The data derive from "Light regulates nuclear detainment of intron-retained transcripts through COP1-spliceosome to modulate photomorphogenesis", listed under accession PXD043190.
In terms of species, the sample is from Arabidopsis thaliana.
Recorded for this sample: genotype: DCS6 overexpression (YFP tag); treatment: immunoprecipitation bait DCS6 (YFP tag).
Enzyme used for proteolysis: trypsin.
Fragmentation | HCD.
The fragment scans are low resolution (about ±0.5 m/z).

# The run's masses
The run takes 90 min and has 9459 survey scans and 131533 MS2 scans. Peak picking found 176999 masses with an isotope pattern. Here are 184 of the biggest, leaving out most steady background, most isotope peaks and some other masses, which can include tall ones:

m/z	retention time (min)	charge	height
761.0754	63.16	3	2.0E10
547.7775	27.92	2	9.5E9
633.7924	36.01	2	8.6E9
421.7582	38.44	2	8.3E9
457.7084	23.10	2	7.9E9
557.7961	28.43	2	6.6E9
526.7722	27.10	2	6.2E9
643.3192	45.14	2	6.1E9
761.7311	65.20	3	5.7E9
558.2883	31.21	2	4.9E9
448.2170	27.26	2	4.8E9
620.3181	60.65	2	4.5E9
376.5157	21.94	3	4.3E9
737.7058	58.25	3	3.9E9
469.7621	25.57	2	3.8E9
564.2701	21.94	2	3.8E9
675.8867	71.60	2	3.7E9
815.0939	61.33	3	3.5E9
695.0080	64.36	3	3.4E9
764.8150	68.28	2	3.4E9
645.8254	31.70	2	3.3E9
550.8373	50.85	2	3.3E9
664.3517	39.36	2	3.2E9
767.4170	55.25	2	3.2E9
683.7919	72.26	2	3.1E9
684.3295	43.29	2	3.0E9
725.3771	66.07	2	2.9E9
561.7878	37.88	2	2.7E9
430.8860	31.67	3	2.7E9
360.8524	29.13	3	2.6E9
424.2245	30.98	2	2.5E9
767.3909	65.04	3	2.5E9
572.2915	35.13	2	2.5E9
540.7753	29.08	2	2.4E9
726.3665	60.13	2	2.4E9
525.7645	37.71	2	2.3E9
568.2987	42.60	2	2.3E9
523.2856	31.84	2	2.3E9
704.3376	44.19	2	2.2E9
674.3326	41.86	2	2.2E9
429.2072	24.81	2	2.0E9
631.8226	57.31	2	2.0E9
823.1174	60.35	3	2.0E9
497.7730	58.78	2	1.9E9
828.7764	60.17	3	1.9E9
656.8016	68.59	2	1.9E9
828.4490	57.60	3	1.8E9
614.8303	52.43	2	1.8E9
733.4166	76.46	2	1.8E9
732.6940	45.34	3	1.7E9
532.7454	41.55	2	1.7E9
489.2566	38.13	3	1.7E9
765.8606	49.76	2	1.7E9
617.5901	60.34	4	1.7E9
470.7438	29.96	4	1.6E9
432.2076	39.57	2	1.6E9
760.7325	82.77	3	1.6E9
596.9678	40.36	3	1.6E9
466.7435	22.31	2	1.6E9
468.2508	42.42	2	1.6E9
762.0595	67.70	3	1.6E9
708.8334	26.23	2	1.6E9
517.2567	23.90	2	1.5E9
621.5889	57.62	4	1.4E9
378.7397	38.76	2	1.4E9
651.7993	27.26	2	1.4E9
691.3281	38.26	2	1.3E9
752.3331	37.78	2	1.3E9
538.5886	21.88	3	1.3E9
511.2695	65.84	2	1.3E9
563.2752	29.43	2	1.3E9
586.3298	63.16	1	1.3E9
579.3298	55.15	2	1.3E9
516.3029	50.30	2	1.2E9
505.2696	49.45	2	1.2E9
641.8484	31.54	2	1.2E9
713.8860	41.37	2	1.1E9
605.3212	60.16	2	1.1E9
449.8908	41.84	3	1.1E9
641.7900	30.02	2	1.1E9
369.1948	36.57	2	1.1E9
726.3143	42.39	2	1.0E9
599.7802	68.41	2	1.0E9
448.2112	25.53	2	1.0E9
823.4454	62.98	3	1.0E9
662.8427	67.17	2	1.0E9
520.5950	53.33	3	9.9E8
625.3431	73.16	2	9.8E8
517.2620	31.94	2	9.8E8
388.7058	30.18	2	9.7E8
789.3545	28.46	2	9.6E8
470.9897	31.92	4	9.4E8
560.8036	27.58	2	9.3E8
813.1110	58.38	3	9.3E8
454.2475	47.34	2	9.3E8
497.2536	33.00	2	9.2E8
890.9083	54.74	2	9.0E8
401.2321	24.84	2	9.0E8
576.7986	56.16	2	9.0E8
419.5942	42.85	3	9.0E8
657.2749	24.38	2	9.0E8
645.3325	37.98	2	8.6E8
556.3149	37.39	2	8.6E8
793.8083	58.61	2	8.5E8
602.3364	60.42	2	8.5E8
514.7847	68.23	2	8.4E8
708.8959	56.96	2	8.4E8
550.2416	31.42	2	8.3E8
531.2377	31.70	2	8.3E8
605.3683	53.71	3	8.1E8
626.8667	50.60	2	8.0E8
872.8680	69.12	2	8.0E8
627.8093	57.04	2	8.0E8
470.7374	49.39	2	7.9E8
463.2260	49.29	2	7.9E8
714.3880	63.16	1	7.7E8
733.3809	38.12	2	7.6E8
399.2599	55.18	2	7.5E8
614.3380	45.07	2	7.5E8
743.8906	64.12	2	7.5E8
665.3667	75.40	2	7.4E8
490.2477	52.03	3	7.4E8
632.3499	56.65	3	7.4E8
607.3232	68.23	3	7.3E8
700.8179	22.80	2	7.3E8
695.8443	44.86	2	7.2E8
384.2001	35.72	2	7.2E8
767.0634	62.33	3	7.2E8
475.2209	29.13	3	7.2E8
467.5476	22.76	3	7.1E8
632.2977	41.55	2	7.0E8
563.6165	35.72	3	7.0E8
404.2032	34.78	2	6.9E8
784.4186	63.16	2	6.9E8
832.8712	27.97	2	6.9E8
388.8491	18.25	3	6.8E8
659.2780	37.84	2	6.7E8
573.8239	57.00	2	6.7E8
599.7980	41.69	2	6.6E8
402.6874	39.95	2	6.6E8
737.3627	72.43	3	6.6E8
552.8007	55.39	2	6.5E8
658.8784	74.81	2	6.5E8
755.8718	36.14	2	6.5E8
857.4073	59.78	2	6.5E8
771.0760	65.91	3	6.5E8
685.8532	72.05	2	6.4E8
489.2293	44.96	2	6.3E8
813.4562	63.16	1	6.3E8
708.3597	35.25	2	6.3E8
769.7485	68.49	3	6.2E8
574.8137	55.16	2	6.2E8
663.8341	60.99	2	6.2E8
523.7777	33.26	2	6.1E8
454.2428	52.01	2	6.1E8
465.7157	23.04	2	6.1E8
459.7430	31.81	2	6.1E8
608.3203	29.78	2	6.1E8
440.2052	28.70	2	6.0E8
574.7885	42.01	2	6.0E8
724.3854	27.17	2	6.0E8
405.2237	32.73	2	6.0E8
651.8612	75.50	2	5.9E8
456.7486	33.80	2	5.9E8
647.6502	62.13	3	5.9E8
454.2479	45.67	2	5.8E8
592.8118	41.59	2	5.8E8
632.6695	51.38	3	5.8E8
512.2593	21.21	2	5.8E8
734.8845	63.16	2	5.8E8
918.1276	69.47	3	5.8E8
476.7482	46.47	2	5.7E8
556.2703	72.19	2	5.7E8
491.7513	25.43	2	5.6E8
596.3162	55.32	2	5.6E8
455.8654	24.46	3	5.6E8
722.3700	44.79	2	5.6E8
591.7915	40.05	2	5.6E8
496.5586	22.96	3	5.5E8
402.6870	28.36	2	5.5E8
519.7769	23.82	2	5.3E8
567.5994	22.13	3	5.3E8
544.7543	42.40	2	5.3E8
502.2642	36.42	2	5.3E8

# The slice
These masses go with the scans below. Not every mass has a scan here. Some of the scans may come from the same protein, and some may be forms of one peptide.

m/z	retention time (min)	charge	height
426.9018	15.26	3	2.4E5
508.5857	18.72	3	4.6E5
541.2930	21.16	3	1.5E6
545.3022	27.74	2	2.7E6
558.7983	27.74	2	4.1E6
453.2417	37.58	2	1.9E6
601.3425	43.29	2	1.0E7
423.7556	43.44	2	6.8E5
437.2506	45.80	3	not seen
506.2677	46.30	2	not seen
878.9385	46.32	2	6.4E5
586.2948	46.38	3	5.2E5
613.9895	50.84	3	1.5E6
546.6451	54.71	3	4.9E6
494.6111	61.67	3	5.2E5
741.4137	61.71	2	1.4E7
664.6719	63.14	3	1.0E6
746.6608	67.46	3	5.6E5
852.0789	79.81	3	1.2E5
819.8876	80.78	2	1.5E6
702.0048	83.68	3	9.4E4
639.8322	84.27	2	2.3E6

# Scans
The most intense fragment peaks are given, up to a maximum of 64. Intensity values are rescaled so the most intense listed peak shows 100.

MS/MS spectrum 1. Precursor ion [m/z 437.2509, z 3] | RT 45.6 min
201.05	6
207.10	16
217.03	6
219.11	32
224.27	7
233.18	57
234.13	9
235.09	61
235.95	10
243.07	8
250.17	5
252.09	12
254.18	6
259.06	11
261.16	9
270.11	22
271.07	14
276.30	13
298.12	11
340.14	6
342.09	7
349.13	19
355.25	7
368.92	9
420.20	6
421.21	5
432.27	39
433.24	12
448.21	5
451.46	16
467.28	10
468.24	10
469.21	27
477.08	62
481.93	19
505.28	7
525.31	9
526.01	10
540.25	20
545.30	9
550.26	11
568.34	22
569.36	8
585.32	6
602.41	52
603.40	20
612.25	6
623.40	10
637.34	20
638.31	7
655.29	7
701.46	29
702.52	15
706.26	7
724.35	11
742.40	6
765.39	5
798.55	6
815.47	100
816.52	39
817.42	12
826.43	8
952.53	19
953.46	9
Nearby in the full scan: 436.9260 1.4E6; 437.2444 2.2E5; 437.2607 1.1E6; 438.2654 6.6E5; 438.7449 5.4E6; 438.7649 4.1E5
Putative peptide: IFPHNVGLGVTR
Probability: 0.99
Annotation:
233.18  a2
243.07  b2-H2O
261.16  b2
276.30  y2
340.14  b3-H2O
432.27  y4
433.24  y4+i
467.28  a4
477.08  y9^2
525.31  y10^2
545.30  y5
568.34  b11^2
585.32  y6-NH3
602.41  y6
603.40  y6+i
701.46  y7
702.52  y7+i
765.39  b7
815.47  y8
816.52  y8+i
952.53  y9
953.46  y9+i

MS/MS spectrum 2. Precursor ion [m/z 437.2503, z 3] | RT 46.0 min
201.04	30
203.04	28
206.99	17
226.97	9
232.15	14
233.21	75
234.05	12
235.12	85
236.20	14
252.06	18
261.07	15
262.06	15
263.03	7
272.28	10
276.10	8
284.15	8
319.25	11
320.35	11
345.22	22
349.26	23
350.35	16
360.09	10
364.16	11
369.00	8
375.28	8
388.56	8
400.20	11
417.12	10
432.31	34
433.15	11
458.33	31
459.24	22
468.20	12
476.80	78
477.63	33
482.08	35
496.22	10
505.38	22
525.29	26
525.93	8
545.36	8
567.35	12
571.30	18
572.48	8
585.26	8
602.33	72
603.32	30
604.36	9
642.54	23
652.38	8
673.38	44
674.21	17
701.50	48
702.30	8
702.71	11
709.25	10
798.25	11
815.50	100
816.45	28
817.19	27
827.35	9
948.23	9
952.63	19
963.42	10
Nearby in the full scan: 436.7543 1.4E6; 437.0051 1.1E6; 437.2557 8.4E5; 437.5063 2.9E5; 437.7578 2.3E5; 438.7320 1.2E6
Same precursor as scan 1 and at about the same time. Shared peaks include that scan's y4, y5, y6, y7, y8, y9, y9^2 and y10^2.
Putative peptide: IFPHNVGLGVTR
Probability: 0.99
Annotation:
233.21  a2
276.10  y2
375.28  y3
432.31  y4
433.15  y4+i
476.80  y9^2
525.29  y10^2
545.36  y5
602.33  y6
603.32  y6+i
701.50  y7
815.50  y8
816.45  y8+i
952.63  y9

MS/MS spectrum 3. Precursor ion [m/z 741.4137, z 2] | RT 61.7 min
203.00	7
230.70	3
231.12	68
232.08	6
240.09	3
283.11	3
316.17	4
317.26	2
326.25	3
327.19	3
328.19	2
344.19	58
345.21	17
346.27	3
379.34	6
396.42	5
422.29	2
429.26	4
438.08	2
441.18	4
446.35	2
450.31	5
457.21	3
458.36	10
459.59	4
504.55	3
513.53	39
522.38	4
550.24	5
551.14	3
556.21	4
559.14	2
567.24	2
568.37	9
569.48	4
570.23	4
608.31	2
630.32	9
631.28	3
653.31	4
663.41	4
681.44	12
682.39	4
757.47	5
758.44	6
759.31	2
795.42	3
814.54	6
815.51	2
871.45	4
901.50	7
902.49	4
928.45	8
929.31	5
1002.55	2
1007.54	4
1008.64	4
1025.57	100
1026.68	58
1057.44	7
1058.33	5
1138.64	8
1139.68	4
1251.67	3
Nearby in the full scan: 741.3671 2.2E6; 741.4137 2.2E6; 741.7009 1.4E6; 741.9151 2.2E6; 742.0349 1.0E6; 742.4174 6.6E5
Putative peptide: TEIIPGLQGDLPTK
Probability: 0.99
Annotation:
231.12  b2
316.17  a3
326.25  b3-H2O
344.19  b3
345.21  y3
429.26  a4
441.18  y4-NH3
457.21  b4
458.36  y4
513.53  y10^2
556.21  y5-NH3
630.32  y6
631.28  y6+i
758.44  y7
759.31  y7+i
871.45  y8
928.45  y9
929.31  y9+i
1025.57  y10
1026.68  y10+i
1138.64  y11
1139.68  y11+i
1251.67  y12

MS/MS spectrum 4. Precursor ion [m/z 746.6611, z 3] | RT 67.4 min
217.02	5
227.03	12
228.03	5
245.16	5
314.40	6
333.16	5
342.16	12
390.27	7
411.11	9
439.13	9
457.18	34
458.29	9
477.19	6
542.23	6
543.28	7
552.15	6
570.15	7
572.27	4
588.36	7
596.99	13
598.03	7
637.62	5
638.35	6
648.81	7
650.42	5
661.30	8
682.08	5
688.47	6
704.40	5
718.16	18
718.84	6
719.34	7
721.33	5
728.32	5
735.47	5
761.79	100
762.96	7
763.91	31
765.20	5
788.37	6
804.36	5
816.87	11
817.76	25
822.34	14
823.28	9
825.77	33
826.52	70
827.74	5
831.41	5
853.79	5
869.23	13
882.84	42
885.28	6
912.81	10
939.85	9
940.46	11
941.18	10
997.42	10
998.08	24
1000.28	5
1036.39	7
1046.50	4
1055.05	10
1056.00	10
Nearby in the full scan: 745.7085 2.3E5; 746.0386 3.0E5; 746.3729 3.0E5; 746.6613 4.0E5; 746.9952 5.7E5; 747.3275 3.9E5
Putative peptide: EDDDLESLERDVSEESGWK
Probability: 0.99
Annotation:
217.02  a2
227.03  b2-H2O
245.16  b2
333.16  y2
342.16  b3-H2O
390.27  y3
457.18  b4-H2O
458.29  b4-H2O+i
477.19  y4
570.15  b5-H2O
596.99  y10^2
661.30  y11^2
718.16  y12^2 or y6-NH3
735.47  y6
761.79  y13^2
816.87  b14^2 or y14-H2O^2
822.34  y7
823.28  y7+i
825.77  y14^2
882.84  y15^2
939.85  y16^2
997.42  y17^2
1036.39  y9
1055.05  y18^2

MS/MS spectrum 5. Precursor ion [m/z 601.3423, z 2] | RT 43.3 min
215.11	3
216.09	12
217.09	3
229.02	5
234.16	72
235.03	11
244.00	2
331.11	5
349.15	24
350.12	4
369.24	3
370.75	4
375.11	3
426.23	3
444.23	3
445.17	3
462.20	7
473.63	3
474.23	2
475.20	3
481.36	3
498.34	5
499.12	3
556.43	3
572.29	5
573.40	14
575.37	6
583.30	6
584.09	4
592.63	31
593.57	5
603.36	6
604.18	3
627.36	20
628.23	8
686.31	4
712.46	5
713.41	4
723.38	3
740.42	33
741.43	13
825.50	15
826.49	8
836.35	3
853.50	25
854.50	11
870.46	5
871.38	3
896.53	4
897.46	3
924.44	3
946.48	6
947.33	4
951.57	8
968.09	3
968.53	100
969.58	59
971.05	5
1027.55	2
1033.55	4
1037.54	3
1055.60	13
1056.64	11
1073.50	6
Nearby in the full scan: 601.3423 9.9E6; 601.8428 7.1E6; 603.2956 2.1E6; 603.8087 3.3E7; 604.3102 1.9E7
Putative peptide: RLVEELIDSK
Probability: 0.99
Annotation:
216.09  y2-H2O
234.16  y2
331.11  y3-H2O
349.15  y3
350.12  y3+i
369.24  b3
444.23  y4-H2O
462.20  y4
481.36  b4-NH3
498.34  b4
575.37  y5
592.63  parent-H2O^2
627.36  b5
628.23  b5+i
686.31  y6-H2O
712.46  a6
723.38  b6-NH3
740.42  b6
741.43  b6+i
825.50  a7
853.50  b7
854.50  b7+i
951.57  b8-NH3
968.53  b8
969.58  b8+i
1037.54  b9-H2O
1055.60  b9
1056.64  b9+i

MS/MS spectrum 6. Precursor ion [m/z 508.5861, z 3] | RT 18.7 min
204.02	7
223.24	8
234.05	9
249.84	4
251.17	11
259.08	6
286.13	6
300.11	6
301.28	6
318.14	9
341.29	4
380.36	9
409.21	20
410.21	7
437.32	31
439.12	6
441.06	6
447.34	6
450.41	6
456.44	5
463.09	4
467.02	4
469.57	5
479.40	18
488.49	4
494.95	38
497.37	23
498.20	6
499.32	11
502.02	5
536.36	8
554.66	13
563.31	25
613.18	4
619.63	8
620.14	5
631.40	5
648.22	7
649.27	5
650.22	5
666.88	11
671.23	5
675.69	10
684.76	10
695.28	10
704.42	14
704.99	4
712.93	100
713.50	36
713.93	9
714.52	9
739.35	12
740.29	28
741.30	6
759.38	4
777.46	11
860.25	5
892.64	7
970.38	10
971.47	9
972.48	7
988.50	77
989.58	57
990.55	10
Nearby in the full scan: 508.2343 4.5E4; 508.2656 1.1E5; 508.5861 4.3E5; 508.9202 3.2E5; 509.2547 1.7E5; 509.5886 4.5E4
Putative peptide: VGELHPDKNSENGK
Probability: 0.99
Annotation:
204.02  y2
286.13  b3
318.14  y3
437.32  y8-H2O^2
447.34  y4
494.95  y9^2
536.36  b5
563.31  y10^2
619.63  y11^2
648.22  y6
684.76  y12^2
712.93  y13^2
988.50  y9
989.58  y9+i

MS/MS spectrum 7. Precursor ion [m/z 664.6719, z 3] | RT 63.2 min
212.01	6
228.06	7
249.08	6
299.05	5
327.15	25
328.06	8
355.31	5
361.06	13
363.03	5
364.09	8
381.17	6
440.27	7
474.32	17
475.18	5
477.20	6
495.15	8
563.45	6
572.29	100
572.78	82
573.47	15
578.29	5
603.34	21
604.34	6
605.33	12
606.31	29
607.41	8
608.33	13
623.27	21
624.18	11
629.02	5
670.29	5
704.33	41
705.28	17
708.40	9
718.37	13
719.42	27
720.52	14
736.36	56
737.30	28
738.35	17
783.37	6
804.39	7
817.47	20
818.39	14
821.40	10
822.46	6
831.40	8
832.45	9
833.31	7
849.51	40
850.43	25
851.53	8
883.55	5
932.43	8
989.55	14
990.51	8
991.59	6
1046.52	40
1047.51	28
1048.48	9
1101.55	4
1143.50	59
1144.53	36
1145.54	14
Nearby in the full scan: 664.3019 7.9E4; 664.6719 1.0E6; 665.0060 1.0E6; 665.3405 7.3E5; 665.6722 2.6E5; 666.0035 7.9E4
Putative peptide: QHDLELLPGGDLTEIGER
Probability: 0.99
Annotation:
249.08  b2-NH3
361.06  y3
364.09  b3-NH3
381.17  b3
474.32  y4
475.18  y4+i
477.20  b4-NH3
495.15  y9^2
563.45  y11-H2O^2
572.29  y11^2
603.34  y5
604.34  y5+i
605.33  b5-H2O
606.31  b5-NH3
607.41  b5-NH3+i
623.27  b5
624.18  b5+i
629.02  y12^2
704.33  y6
705.28  y6+i
708.40  a6
718.37  b6-H2O
719.42  b6-NH3
720.52  b6-NH3+i
736.36  b6
737.30  b6+i
817.47  y7
818.39  y7+i
831.40  b7-H2O
832.45  b7-NH3
849.51  b7
850.43  b7+i
932.43  y8 or y17^2
989.55  y9
990.51  y9+i
1046.52  y10
1047.51  y10+i
1143.50  y11
1144.53  y11+i

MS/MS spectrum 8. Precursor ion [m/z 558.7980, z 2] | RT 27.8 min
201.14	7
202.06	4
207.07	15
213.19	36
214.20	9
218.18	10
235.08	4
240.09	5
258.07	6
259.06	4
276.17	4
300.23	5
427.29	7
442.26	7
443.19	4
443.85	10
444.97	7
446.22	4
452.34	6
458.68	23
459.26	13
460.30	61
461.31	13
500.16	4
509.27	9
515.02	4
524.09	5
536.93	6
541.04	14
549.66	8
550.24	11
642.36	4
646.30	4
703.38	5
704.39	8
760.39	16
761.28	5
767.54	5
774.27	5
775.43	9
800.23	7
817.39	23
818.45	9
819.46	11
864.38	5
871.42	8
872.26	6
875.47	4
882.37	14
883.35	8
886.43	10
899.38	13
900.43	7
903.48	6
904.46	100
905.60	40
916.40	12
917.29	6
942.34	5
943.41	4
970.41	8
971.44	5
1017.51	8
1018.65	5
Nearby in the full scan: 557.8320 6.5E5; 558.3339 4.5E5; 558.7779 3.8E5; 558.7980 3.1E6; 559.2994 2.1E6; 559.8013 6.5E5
Putative peptide: VLSGGGSVPSEK
Probability: 0.99
Annotation:
213.19  b2
258.07  y2-H2O
276.17  y2
300.23  b3
442.26  y4-H2O
443.85  y10-H2O^2
460.30  y4
461.31  y4+i
509.27  y11^2
549.66  parent-H2O^2
646.30  y6
703.38  y7
760.39  y8
761.28  y8+i
817.39  y9
818.45  y9+i
886.43  y10-H2O
904.46  y10
905.60  y10+i
970.41  b11
971.44  b11+i
1017.51  y11
1018.65  y11+i

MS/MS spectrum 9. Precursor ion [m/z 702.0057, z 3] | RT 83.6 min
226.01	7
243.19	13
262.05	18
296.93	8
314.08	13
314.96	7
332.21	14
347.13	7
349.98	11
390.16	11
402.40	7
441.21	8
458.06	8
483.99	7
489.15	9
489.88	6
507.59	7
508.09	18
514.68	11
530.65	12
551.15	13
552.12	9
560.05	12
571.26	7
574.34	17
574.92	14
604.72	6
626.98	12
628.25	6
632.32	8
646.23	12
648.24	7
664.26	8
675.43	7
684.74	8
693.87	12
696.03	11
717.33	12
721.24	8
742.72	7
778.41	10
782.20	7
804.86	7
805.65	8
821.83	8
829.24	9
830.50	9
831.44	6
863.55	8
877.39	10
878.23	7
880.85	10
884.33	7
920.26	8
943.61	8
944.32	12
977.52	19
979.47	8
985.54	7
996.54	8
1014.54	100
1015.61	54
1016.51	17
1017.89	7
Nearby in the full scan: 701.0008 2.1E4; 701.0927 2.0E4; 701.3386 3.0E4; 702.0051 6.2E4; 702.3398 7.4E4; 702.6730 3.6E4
Putative peptide: M[+15.9949]NSVESAQNIPSFLEFFK
Probability: 0.99
Annotation:
262.05  b2
441.21  y3
489.15  b9^2
646.23  b6-H2O
664.26  b6
696.03  parent-H2O^3
717.33  b7-H2O
721.24  y12^2
829.24  y14^2
830.50  y6
831.44  y6+i
863.55  b8
977.52  b9
979.47  b17^2 or y17^2
996.54  y8-H2O
1014.54  y8
1015.61  y8+i

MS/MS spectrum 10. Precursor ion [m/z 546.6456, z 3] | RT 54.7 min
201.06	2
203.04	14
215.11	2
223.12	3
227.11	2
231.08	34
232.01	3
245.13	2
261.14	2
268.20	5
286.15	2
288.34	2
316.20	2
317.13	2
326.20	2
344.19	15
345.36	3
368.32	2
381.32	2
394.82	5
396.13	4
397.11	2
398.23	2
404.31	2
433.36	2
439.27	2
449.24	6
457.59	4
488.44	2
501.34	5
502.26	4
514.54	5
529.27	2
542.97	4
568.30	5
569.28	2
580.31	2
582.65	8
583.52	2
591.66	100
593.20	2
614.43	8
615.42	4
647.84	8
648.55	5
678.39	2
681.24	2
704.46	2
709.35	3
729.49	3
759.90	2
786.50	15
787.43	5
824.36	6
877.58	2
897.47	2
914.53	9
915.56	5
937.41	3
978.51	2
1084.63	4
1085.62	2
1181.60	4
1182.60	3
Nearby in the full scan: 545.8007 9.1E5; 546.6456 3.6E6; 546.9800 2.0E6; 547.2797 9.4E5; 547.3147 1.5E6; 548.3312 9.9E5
Compared with scan 3, this peptide measures about 156.10 Da heavier. Shared peaks include scan 3's b2 and b3. Moved by the same mass: that scan's y3 to 501.34 (y4 here), y4 to 614.43 (y5 here), y6 to 786.50 (y7 here), y7 to 914.53 (y8 here), y9 to 1084.63 (y10 here).
Putative peptide: TEIIPGLQGDLPTKR
Probability: 0.99
Annotation:
203.04  a2 or y3^2
231.08  b2
326.20  b3-H2O
344.19  b3
404.31  y3
439.27  b4-H2O
501.34  y4
514.54  y9^2
542.97  y10^2
591.66  y11^2
614.43  y5
615.42  y5+i
647.84  y12^2
729.49  y6
786.50  y7
787.43  y7+i
914.53  y8
915.56  y8+i
1084.63  y10
1085.62  y10+i
1181.60  y11
1182.60  y11+i

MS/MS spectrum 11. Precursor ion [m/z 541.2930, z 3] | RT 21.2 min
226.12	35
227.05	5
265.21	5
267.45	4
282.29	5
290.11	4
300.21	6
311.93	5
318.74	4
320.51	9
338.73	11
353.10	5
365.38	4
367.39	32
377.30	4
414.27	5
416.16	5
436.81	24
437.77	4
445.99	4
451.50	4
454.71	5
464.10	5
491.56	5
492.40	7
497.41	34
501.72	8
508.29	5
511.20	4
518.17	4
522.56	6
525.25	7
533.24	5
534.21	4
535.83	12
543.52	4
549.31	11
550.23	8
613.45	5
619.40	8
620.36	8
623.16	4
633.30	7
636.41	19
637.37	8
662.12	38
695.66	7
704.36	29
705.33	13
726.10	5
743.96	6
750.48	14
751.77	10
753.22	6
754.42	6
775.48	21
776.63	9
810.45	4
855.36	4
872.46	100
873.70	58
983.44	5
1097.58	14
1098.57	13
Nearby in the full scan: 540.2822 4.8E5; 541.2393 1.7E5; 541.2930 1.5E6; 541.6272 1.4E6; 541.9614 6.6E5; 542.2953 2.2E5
Putative peptide: GGGKPKPQPAADREIT
Probability: 0.99
Annotation:
300.21  b4
436.81  y8^2
497.41  y14-H2O^3 or a6
501.72  b15^3
508.29  b6-NH3
525.25  b6
549.31  y10^2
613.45  y11^2
633.30  y5
662.12  y12^2
704.36  y6
705.33  y6+i
726.10  y13^2
750.48  b8
751.77  b15^2
775.48  y7
776.63  y7+i
872.46  y8
1097.58  y10

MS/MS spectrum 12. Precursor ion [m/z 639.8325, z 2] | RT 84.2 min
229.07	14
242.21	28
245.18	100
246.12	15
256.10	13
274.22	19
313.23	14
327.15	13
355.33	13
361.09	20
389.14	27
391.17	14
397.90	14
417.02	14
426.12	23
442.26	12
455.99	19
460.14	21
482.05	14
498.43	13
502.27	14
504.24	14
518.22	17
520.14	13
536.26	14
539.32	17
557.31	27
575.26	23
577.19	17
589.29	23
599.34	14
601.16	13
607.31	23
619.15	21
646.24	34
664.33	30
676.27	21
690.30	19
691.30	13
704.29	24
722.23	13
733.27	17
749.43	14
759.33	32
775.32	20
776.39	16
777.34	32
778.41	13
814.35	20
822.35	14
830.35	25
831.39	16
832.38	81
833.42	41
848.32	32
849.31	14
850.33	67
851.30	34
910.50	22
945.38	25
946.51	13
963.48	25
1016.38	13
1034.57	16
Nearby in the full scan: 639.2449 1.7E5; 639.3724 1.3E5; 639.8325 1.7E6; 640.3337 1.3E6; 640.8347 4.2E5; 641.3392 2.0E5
Putative peptide: SVSADDFAGIALL
Probability: 0.99
Annotation:
245.18  y2
256.10  b3-H2O
274.22  b3
327.15  b4-H2O
442.26  b5-H2O
460.14  b5
557.31  y6
575.26  b6
704.29  b7-H2O or y7
722.23  b7
775.32  b8-H2O
832.38  b9-H2O
833.42  b9-H2O+i
850.33  b9
851.30  b9+i
945.38  b10-H2O
946.51  b10-H2O+i
963.48  b10
1016.38  b11-H2O
1034.57  b11

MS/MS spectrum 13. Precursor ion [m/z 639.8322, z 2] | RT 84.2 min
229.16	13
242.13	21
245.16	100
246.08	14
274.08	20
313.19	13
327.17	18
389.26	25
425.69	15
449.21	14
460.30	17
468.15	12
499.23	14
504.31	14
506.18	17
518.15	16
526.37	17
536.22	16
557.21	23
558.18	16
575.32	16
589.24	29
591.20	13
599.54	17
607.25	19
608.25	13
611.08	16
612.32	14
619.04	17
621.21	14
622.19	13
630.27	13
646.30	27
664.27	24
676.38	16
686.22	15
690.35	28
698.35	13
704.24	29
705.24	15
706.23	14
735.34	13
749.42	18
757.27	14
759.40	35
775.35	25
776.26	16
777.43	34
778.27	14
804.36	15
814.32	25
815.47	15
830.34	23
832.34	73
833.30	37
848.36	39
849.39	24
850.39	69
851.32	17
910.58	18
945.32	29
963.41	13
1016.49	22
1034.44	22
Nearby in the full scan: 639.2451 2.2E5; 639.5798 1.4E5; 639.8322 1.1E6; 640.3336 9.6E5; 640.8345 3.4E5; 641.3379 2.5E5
The same precursor as scan 12 and at about the same time. Recurring here: scan 12's b3, b5, b9, b10, b11 and y2.
Putative peptide: SVSADDFAGIALL
Probability: 0.99
Annotation:
245.16  y2
274.08  b3
327.17  b4-H2O
460.30  b5
557.21  b6-H2O or y6
704.24  b7-H2O or y7
775.35  b8-H2O
832.34  b9-H2O
833.30  b9-H2O+i
850.39  b9
851.32  b9+i
945.32  b10-H2O
963.41  b10
1016.49  b11-H2O
1034.44  b11

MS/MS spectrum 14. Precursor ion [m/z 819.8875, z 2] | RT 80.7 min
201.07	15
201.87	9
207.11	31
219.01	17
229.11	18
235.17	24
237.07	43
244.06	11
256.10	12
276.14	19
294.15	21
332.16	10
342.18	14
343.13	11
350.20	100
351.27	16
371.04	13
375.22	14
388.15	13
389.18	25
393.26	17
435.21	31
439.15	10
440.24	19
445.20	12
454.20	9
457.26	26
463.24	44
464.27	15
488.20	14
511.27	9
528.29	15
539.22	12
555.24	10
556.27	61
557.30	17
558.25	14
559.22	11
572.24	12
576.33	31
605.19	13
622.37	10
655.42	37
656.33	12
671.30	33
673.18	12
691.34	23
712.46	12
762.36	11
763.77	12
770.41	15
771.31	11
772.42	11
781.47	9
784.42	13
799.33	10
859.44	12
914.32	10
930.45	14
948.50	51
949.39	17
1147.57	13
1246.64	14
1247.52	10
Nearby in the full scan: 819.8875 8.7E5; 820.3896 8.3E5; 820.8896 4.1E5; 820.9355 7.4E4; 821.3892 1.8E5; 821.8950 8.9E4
Putative peptide: SFDLLDPASSNVVGSM
Probability: 0.99
Annotation:
207.11  a2
235.17  b2
237.07  y2
276.14  y3-H2O
294.15  y3
332.16  b3-H2O
350.20  b3
351.27  b3+i
375.22  y4-H2O
393.26  y4
435.21  a4
445.20  b4-H2O
463.24  b4
464.27  b4+i
576.33  b5
691.34  b6
762.36  y8-H2O
770.41  b7-H2O
859.44  b8
930.45  y10-H2O
948.50  y10
949.39  y10+i
1147.57  b11
1246.64  b12
1247.52  b12+i

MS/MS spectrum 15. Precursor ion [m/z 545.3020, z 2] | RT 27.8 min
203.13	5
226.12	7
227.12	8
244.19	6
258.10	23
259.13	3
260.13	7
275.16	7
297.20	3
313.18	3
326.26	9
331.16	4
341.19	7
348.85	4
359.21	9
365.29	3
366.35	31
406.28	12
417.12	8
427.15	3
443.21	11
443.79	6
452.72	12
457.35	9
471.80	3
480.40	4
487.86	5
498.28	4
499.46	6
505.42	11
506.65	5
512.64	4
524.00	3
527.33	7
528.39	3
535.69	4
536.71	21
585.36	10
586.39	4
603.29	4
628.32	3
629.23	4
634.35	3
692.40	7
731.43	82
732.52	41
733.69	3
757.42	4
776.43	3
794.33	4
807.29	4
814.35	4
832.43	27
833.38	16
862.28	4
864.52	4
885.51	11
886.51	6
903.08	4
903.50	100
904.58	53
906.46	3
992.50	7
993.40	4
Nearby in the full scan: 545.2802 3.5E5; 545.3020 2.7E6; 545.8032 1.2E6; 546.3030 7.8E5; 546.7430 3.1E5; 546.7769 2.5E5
Putative peptide: SVATPEVMKK
Probability: 0.99
Annotation:
258.10  b3
275.16  y2
331.16  a4
341.19  b4-H2O
359.21  b4
366.35  y6^2
406.28  y3
452.72  y8^2
505.42  y4
585.36  b6
586.39  b6+i
634.35  y5
731.43  y6
732.52  y6+i
832.43  y7
833.38  y7+i
885.51  y8-H2O
903.50  y8
904.58  y8+i

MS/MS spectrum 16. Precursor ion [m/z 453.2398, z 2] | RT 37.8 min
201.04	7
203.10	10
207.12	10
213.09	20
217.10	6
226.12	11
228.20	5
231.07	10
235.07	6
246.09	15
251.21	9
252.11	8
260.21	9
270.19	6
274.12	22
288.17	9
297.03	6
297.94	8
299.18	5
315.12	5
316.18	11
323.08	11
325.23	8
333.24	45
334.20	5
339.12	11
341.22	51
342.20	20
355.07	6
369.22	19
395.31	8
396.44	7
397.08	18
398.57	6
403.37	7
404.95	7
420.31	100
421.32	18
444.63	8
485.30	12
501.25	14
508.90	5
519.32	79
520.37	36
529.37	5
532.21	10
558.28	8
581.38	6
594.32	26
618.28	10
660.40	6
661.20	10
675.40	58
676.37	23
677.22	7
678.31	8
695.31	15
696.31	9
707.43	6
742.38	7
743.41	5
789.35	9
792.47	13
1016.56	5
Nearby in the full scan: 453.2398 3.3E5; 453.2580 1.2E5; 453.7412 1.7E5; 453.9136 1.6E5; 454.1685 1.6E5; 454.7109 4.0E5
Putative peptide: ETGVVSWK
Probability: 0.99
Annotation:
203.10  a2
213.09  b2-H2O
231.07  b2
260.21  a3 or y4^2
270.19  b3-H2O
288.17  b3
315.12  y2-H2O
316.18  y2-NH3
333.24  y2
369.22  b4-H2O
403.37  y3-NH3
420.31  y3
421.32  y3+i
501.25  y4-H2O
519.32  y4
520.37  y4+i
618.28  y5
675.40  y6
676.37  y6+i

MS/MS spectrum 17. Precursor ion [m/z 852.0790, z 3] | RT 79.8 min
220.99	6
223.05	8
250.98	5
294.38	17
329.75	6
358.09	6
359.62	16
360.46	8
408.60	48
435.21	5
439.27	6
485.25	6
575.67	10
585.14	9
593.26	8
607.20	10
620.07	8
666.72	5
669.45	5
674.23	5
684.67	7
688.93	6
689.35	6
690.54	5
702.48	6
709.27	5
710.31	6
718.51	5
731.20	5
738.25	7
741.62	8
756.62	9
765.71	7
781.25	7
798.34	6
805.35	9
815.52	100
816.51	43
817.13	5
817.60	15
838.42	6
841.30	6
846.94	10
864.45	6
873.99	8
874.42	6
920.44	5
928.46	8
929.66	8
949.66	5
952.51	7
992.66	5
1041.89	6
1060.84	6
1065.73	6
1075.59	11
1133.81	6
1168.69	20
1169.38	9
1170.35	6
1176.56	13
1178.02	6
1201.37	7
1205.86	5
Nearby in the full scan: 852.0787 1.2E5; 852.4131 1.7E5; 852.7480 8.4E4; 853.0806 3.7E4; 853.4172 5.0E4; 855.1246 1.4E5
Putative peptide: SYFDSHSQTDPLTFLPPGFLER
Probability: 0.90
Annotation:
223.05  a2
250.98  b2
359.62  y6^2
408.60  y7^2
585.14  b10^2
718.51  y6
815.52  y7
816.51  y7+i
928.46  y8
952.51  b8
1075.59  y9
1168.69  b10
1176.56  y10

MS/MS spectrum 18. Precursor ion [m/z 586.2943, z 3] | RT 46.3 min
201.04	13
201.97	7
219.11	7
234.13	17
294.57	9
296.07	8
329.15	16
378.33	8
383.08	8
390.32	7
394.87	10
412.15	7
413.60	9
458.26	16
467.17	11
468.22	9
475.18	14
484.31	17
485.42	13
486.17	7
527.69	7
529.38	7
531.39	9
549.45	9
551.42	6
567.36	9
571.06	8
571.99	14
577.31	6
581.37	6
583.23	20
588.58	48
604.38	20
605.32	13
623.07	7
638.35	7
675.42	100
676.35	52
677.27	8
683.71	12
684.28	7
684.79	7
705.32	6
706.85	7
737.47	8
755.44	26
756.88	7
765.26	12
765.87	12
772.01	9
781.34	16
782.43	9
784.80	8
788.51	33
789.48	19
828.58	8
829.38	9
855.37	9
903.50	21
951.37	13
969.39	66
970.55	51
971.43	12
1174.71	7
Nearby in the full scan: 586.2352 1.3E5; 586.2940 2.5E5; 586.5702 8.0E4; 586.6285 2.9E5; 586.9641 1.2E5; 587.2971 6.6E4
Putative peptide: TSSAHVGDVDIAEQLSK
Probability: 0.99
Annotation:
234.13  y2
329.15  b4-H2O or y3-H2O
378.33  b8^2
394.87  y7^2
458.26  y4-NH3
475.18  y4
484.31  b5
577.31  b12^2
583.23  b6
604.38  y5
675.42  y6
676.35  y6+i
755.44  b8
784.80  y15^2
788.51  y7
789.48  y7+i
828.58  y16^2
903.50  y8
969.39  b10
970.55  b10+i
1174.71  y11

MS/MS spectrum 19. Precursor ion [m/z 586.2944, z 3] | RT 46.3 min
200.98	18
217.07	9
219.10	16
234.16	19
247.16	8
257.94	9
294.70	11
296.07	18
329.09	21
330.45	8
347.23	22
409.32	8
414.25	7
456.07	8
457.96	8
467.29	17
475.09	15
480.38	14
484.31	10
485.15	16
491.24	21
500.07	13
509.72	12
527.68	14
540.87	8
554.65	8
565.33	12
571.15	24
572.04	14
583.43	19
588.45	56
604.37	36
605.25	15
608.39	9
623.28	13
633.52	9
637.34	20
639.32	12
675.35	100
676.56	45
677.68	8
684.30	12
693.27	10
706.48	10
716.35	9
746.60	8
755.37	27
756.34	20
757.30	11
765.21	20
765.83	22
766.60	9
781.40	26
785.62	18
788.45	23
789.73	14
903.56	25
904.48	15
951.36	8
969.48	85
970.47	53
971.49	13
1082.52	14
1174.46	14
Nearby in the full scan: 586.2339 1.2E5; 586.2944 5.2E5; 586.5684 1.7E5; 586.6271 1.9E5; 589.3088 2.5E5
The same precursor as scan 18 and at about the same time. Recurring here: that scan's b6, b8, b10, y2, y5, y6, y7 and y8.
Putative peptide: TSSAHVGDVDIAEQLSK
Probability: 0.99
Annotation:
234.16  y2
347.23  y3 or b4
484.31  b5
485.15  b10^2
565.33  b6-H2O
583.43  b6
604.37  y5
605.25  y5+i
637.34  y12^2
675.35  y6
755.37  b8
788.45  y7
903.56  y8
904.48  y8+i
951.36  b10-H2O
969.48  b10
970.47  b10+i
1082.52  b11

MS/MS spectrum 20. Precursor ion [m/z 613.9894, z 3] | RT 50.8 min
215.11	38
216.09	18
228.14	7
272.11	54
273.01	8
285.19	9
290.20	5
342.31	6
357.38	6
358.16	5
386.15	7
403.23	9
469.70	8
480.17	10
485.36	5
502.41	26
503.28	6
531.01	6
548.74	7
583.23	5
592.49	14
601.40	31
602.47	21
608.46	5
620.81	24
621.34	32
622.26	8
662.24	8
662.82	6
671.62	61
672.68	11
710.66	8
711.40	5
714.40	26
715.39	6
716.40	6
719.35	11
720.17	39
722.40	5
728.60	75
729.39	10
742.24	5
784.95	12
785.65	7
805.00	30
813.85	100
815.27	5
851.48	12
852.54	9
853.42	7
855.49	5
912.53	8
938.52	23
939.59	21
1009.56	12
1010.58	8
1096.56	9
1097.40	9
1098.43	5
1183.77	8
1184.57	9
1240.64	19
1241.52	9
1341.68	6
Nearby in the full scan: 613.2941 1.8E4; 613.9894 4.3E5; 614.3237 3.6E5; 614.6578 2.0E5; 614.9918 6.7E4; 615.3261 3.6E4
Putative peptide: DVGLNTGSSASHIVVIDR
Probability: 0.99
Annotation:
215.11  b2
272.11  b3
290.20  y2
386.15  y3-NH3
403.23  y3
469.70  y8^2
502.41  y4
503.28  y4+i
548.74  y10^2
592.49  y11^2
601.40  y5
671.62  y13^2
714.40  y6
715.39  y6+i
719.35  b15^2 or y14-H2O^2
728.60  y14^2
784.95  y15^2
813.85  y16^2
851.48  y7
938.52  y8
1009.56  y9
1010.58  y9+i
1096.56  y10
1183.77  y11
1240.64  y12
1241.52  y12+i
1341.68  y13

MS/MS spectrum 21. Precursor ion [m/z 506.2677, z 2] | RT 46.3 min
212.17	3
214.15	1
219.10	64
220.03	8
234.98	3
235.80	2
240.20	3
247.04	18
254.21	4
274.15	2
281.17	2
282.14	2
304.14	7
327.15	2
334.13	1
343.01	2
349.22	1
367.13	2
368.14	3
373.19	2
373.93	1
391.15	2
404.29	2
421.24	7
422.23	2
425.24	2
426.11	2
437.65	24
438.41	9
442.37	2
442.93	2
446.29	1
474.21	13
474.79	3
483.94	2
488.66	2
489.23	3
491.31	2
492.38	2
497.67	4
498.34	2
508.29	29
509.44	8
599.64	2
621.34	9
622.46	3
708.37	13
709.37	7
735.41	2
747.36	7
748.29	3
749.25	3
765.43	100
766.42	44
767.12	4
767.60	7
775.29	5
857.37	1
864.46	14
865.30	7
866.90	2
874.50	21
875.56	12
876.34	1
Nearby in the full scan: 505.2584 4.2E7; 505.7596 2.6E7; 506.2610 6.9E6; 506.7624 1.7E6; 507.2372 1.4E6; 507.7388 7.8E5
Putative peptide: M[+15.9949]VGSISFVR
Probability: 0.99
Annotation:
219.10  a2
247.04  b2
304.14  b3
373.19  b4-H2O
421.24  y3
422.23  y3+i
508.29  y4
509.44  y4+i
621.34  y5
622.46  y5+i
708.37  y6
709.37  y6+i
747.36  y7-H2O
765.43  y7
766.42  y7+i
864.46  y8
865.30  y8+i

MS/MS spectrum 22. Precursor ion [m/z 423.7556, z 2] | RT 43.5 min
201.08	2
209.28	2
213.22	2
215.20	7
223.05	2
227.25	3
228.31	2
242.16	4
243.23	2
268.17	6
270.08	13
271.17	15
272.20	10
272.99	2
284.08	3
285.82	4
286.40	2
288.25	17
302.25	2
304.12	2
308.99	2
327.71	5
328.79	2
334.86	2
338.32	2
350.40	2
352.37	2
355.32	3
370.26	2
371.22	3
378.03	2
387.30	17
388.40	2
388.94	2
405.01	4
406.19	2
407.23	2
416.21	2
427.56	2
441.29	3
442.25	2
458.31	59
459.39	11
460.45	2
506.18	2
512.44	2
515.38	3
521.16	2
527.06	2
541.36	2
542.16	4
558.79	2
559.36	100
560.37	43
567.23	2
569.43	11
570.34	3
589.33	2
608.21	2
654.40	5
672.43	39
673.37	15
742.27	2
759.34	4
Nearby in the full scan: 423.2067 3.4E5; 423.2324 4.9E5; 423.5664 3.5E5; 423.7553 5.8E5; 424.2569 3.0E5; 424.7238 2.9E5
Putative peptide: SSLTAVLR
Probability: 0.99
Annotation:
270.08  b3-H2O
288.25  y2 or b3
370.26  y3-NH3
371.22  b4-H2O
387.30  y3
388.40  y3+i
441.29  y4-NH3
458.31  y4
459.39  y4+i
559.36  y5
560.37  y5+i
672.43  y6
673.37  y6+i

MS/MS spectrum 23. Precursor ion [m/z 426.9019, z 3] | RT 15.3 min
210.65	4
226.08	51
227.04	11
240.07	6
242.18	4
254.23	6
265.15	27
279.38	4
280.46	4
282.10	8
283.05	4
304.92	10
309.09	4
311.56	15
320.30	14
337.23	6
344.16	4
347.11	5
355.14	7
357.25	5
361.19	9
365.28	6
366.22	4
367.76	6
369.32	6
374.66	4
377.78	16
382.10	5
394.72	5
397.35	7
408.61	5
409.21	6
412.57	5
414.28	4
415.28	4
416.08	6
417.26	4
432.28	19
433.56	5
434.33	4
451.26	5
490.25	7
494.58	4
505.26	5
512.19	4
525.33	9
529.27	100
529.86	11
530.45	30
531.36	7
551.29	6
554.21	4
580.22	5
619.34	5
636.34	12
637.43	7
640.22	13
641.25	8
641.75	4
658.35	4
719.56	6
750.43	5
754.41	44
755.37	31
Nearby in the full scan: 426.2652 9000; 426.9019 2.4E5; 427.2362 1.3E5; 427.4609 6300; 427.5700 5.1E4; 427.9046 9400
Relative to scan 11, this peptide measures about 343.17 Da lighter. Shared peaks include scan 11's b6 and b8. Shifted by that mass, divided by the ion's charge: scan 11's y6 to 361.19 (y3 here), y7 to 432.28 (y4 here), y8 to 529.27 (y5 here), y8^2 to 265.15 (y5^2 here), y10 to 754.41 (y7 here).
Putative peptide: GGGKPKPQPAADR
Probability: 0.99
Annotation:
265.15  y5^2
282.10  b4-H2O
311.56  b7^2
320.30  y6-H2O^2
361.19  y3
377.78  y7^2
432.28  y4
490.25  y9^2
525.33  b6
529.27  y5
750.43  b8
754.41  y7

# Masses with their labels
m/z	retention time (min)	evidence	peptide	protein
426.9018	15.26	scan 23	GGGKPKPQPAADR	At4g13780
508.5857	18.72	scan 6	VGELHPDKNSENGK	TMN1
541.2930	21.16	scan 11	GGGKPKPQPAADREIT	At4g13780
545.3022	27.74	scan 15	SVATPEVMKK	BGLC1
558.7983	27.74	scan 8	VLSGGGSVPSEK	BGLC1
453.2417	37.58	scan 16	ETGVVSWK	ABCC1
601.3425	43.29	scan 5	RLVEELIDSK	PSD3 (or a close relative)
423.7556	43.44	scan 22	SSLTAVLR	ABCC1
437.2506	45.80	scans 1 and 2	IFPHNVGLGVTR	BGLC1
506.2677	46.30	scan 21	M[+15.9949]VGSISFVR	PSD3
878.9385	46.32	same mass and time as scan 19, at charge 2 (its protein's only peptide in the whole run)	TSSAHVGDVDIAEQLSK	rRNA-processing protein EFG1 (A0A654G866) (rests on one peptide)
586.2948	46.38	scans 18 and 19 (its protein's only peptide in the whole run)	TSSAHVGDVDIAEQLSK	rRNA-processing protein EFG1 (A0A654G866) (rests on one peptide)
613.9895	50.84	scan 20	DVGLNTGSSASHIVVIDR	PSD3
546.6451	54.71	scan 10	TEIIPGLQGDLPTKR	BGLC1
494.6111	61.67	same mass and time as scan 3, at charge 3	TEIIPGLQGDLPTK	BGLC1
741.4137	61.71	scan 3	TEIIPGLQGDLPTK	BGLC1
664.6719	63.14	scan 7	QHDLELLPGGDLTEIGER	ABCC1
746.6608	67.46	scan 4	EDDDLESLERDVSEESGWK	TMN1
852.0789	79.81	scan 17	SYFDSHSQTDPLTFLPPGFLER	UGT72B1
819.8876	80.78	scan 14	SFDLLDPASSNVVGSM	PSD3
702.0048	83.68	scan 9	M[+15.9949]NSVESAQNIPSFLEFFK	PSD3
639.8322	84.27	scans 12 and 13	SVSADDFAGIALL	PSD3

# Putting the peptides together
- Scans 1, 2, 3, 8, 10 and 15: 5 peptides of Glycosyl hydrolase family protein (BGLC1, A0A1P8BG25). These scans cover residues 137-146, 152-163, 207-218 and 273-287 of its 702 residues.
- Scans 4 and 6: 2 peptides of Transmembrane 9 superfamily member 1 (TMN1, Q940G0). These scans cover residues 138-151 and 257-275 of its 589 residues.
- Scans 5, 9, 12, 13, 14, 20 and 21: 6 peptides of Phosphatidylserine decarboxylase proenzyme 3 (PSD3, A4GNA8). These scans cover residues 46-58, 148-163, 311-328, 332-341, 378-395 and 558-566 of its 635 residues. 1 of the peptides could also come from a close relative.
- Scans 7, 16 and 22: 3 peptides of ABC transporter C family member 1 (ABCC1, Q9C8G9). These scans cover residues 719-736, 894-901 and 1186-1193 of its 1622 residues.
- Scans 11 and 23: 2 peptides of Methionine--tRNA ligase, cytoplasmic (At4g13780, Q9SVN5). These scans cover residues 620-635 of its 797 residues.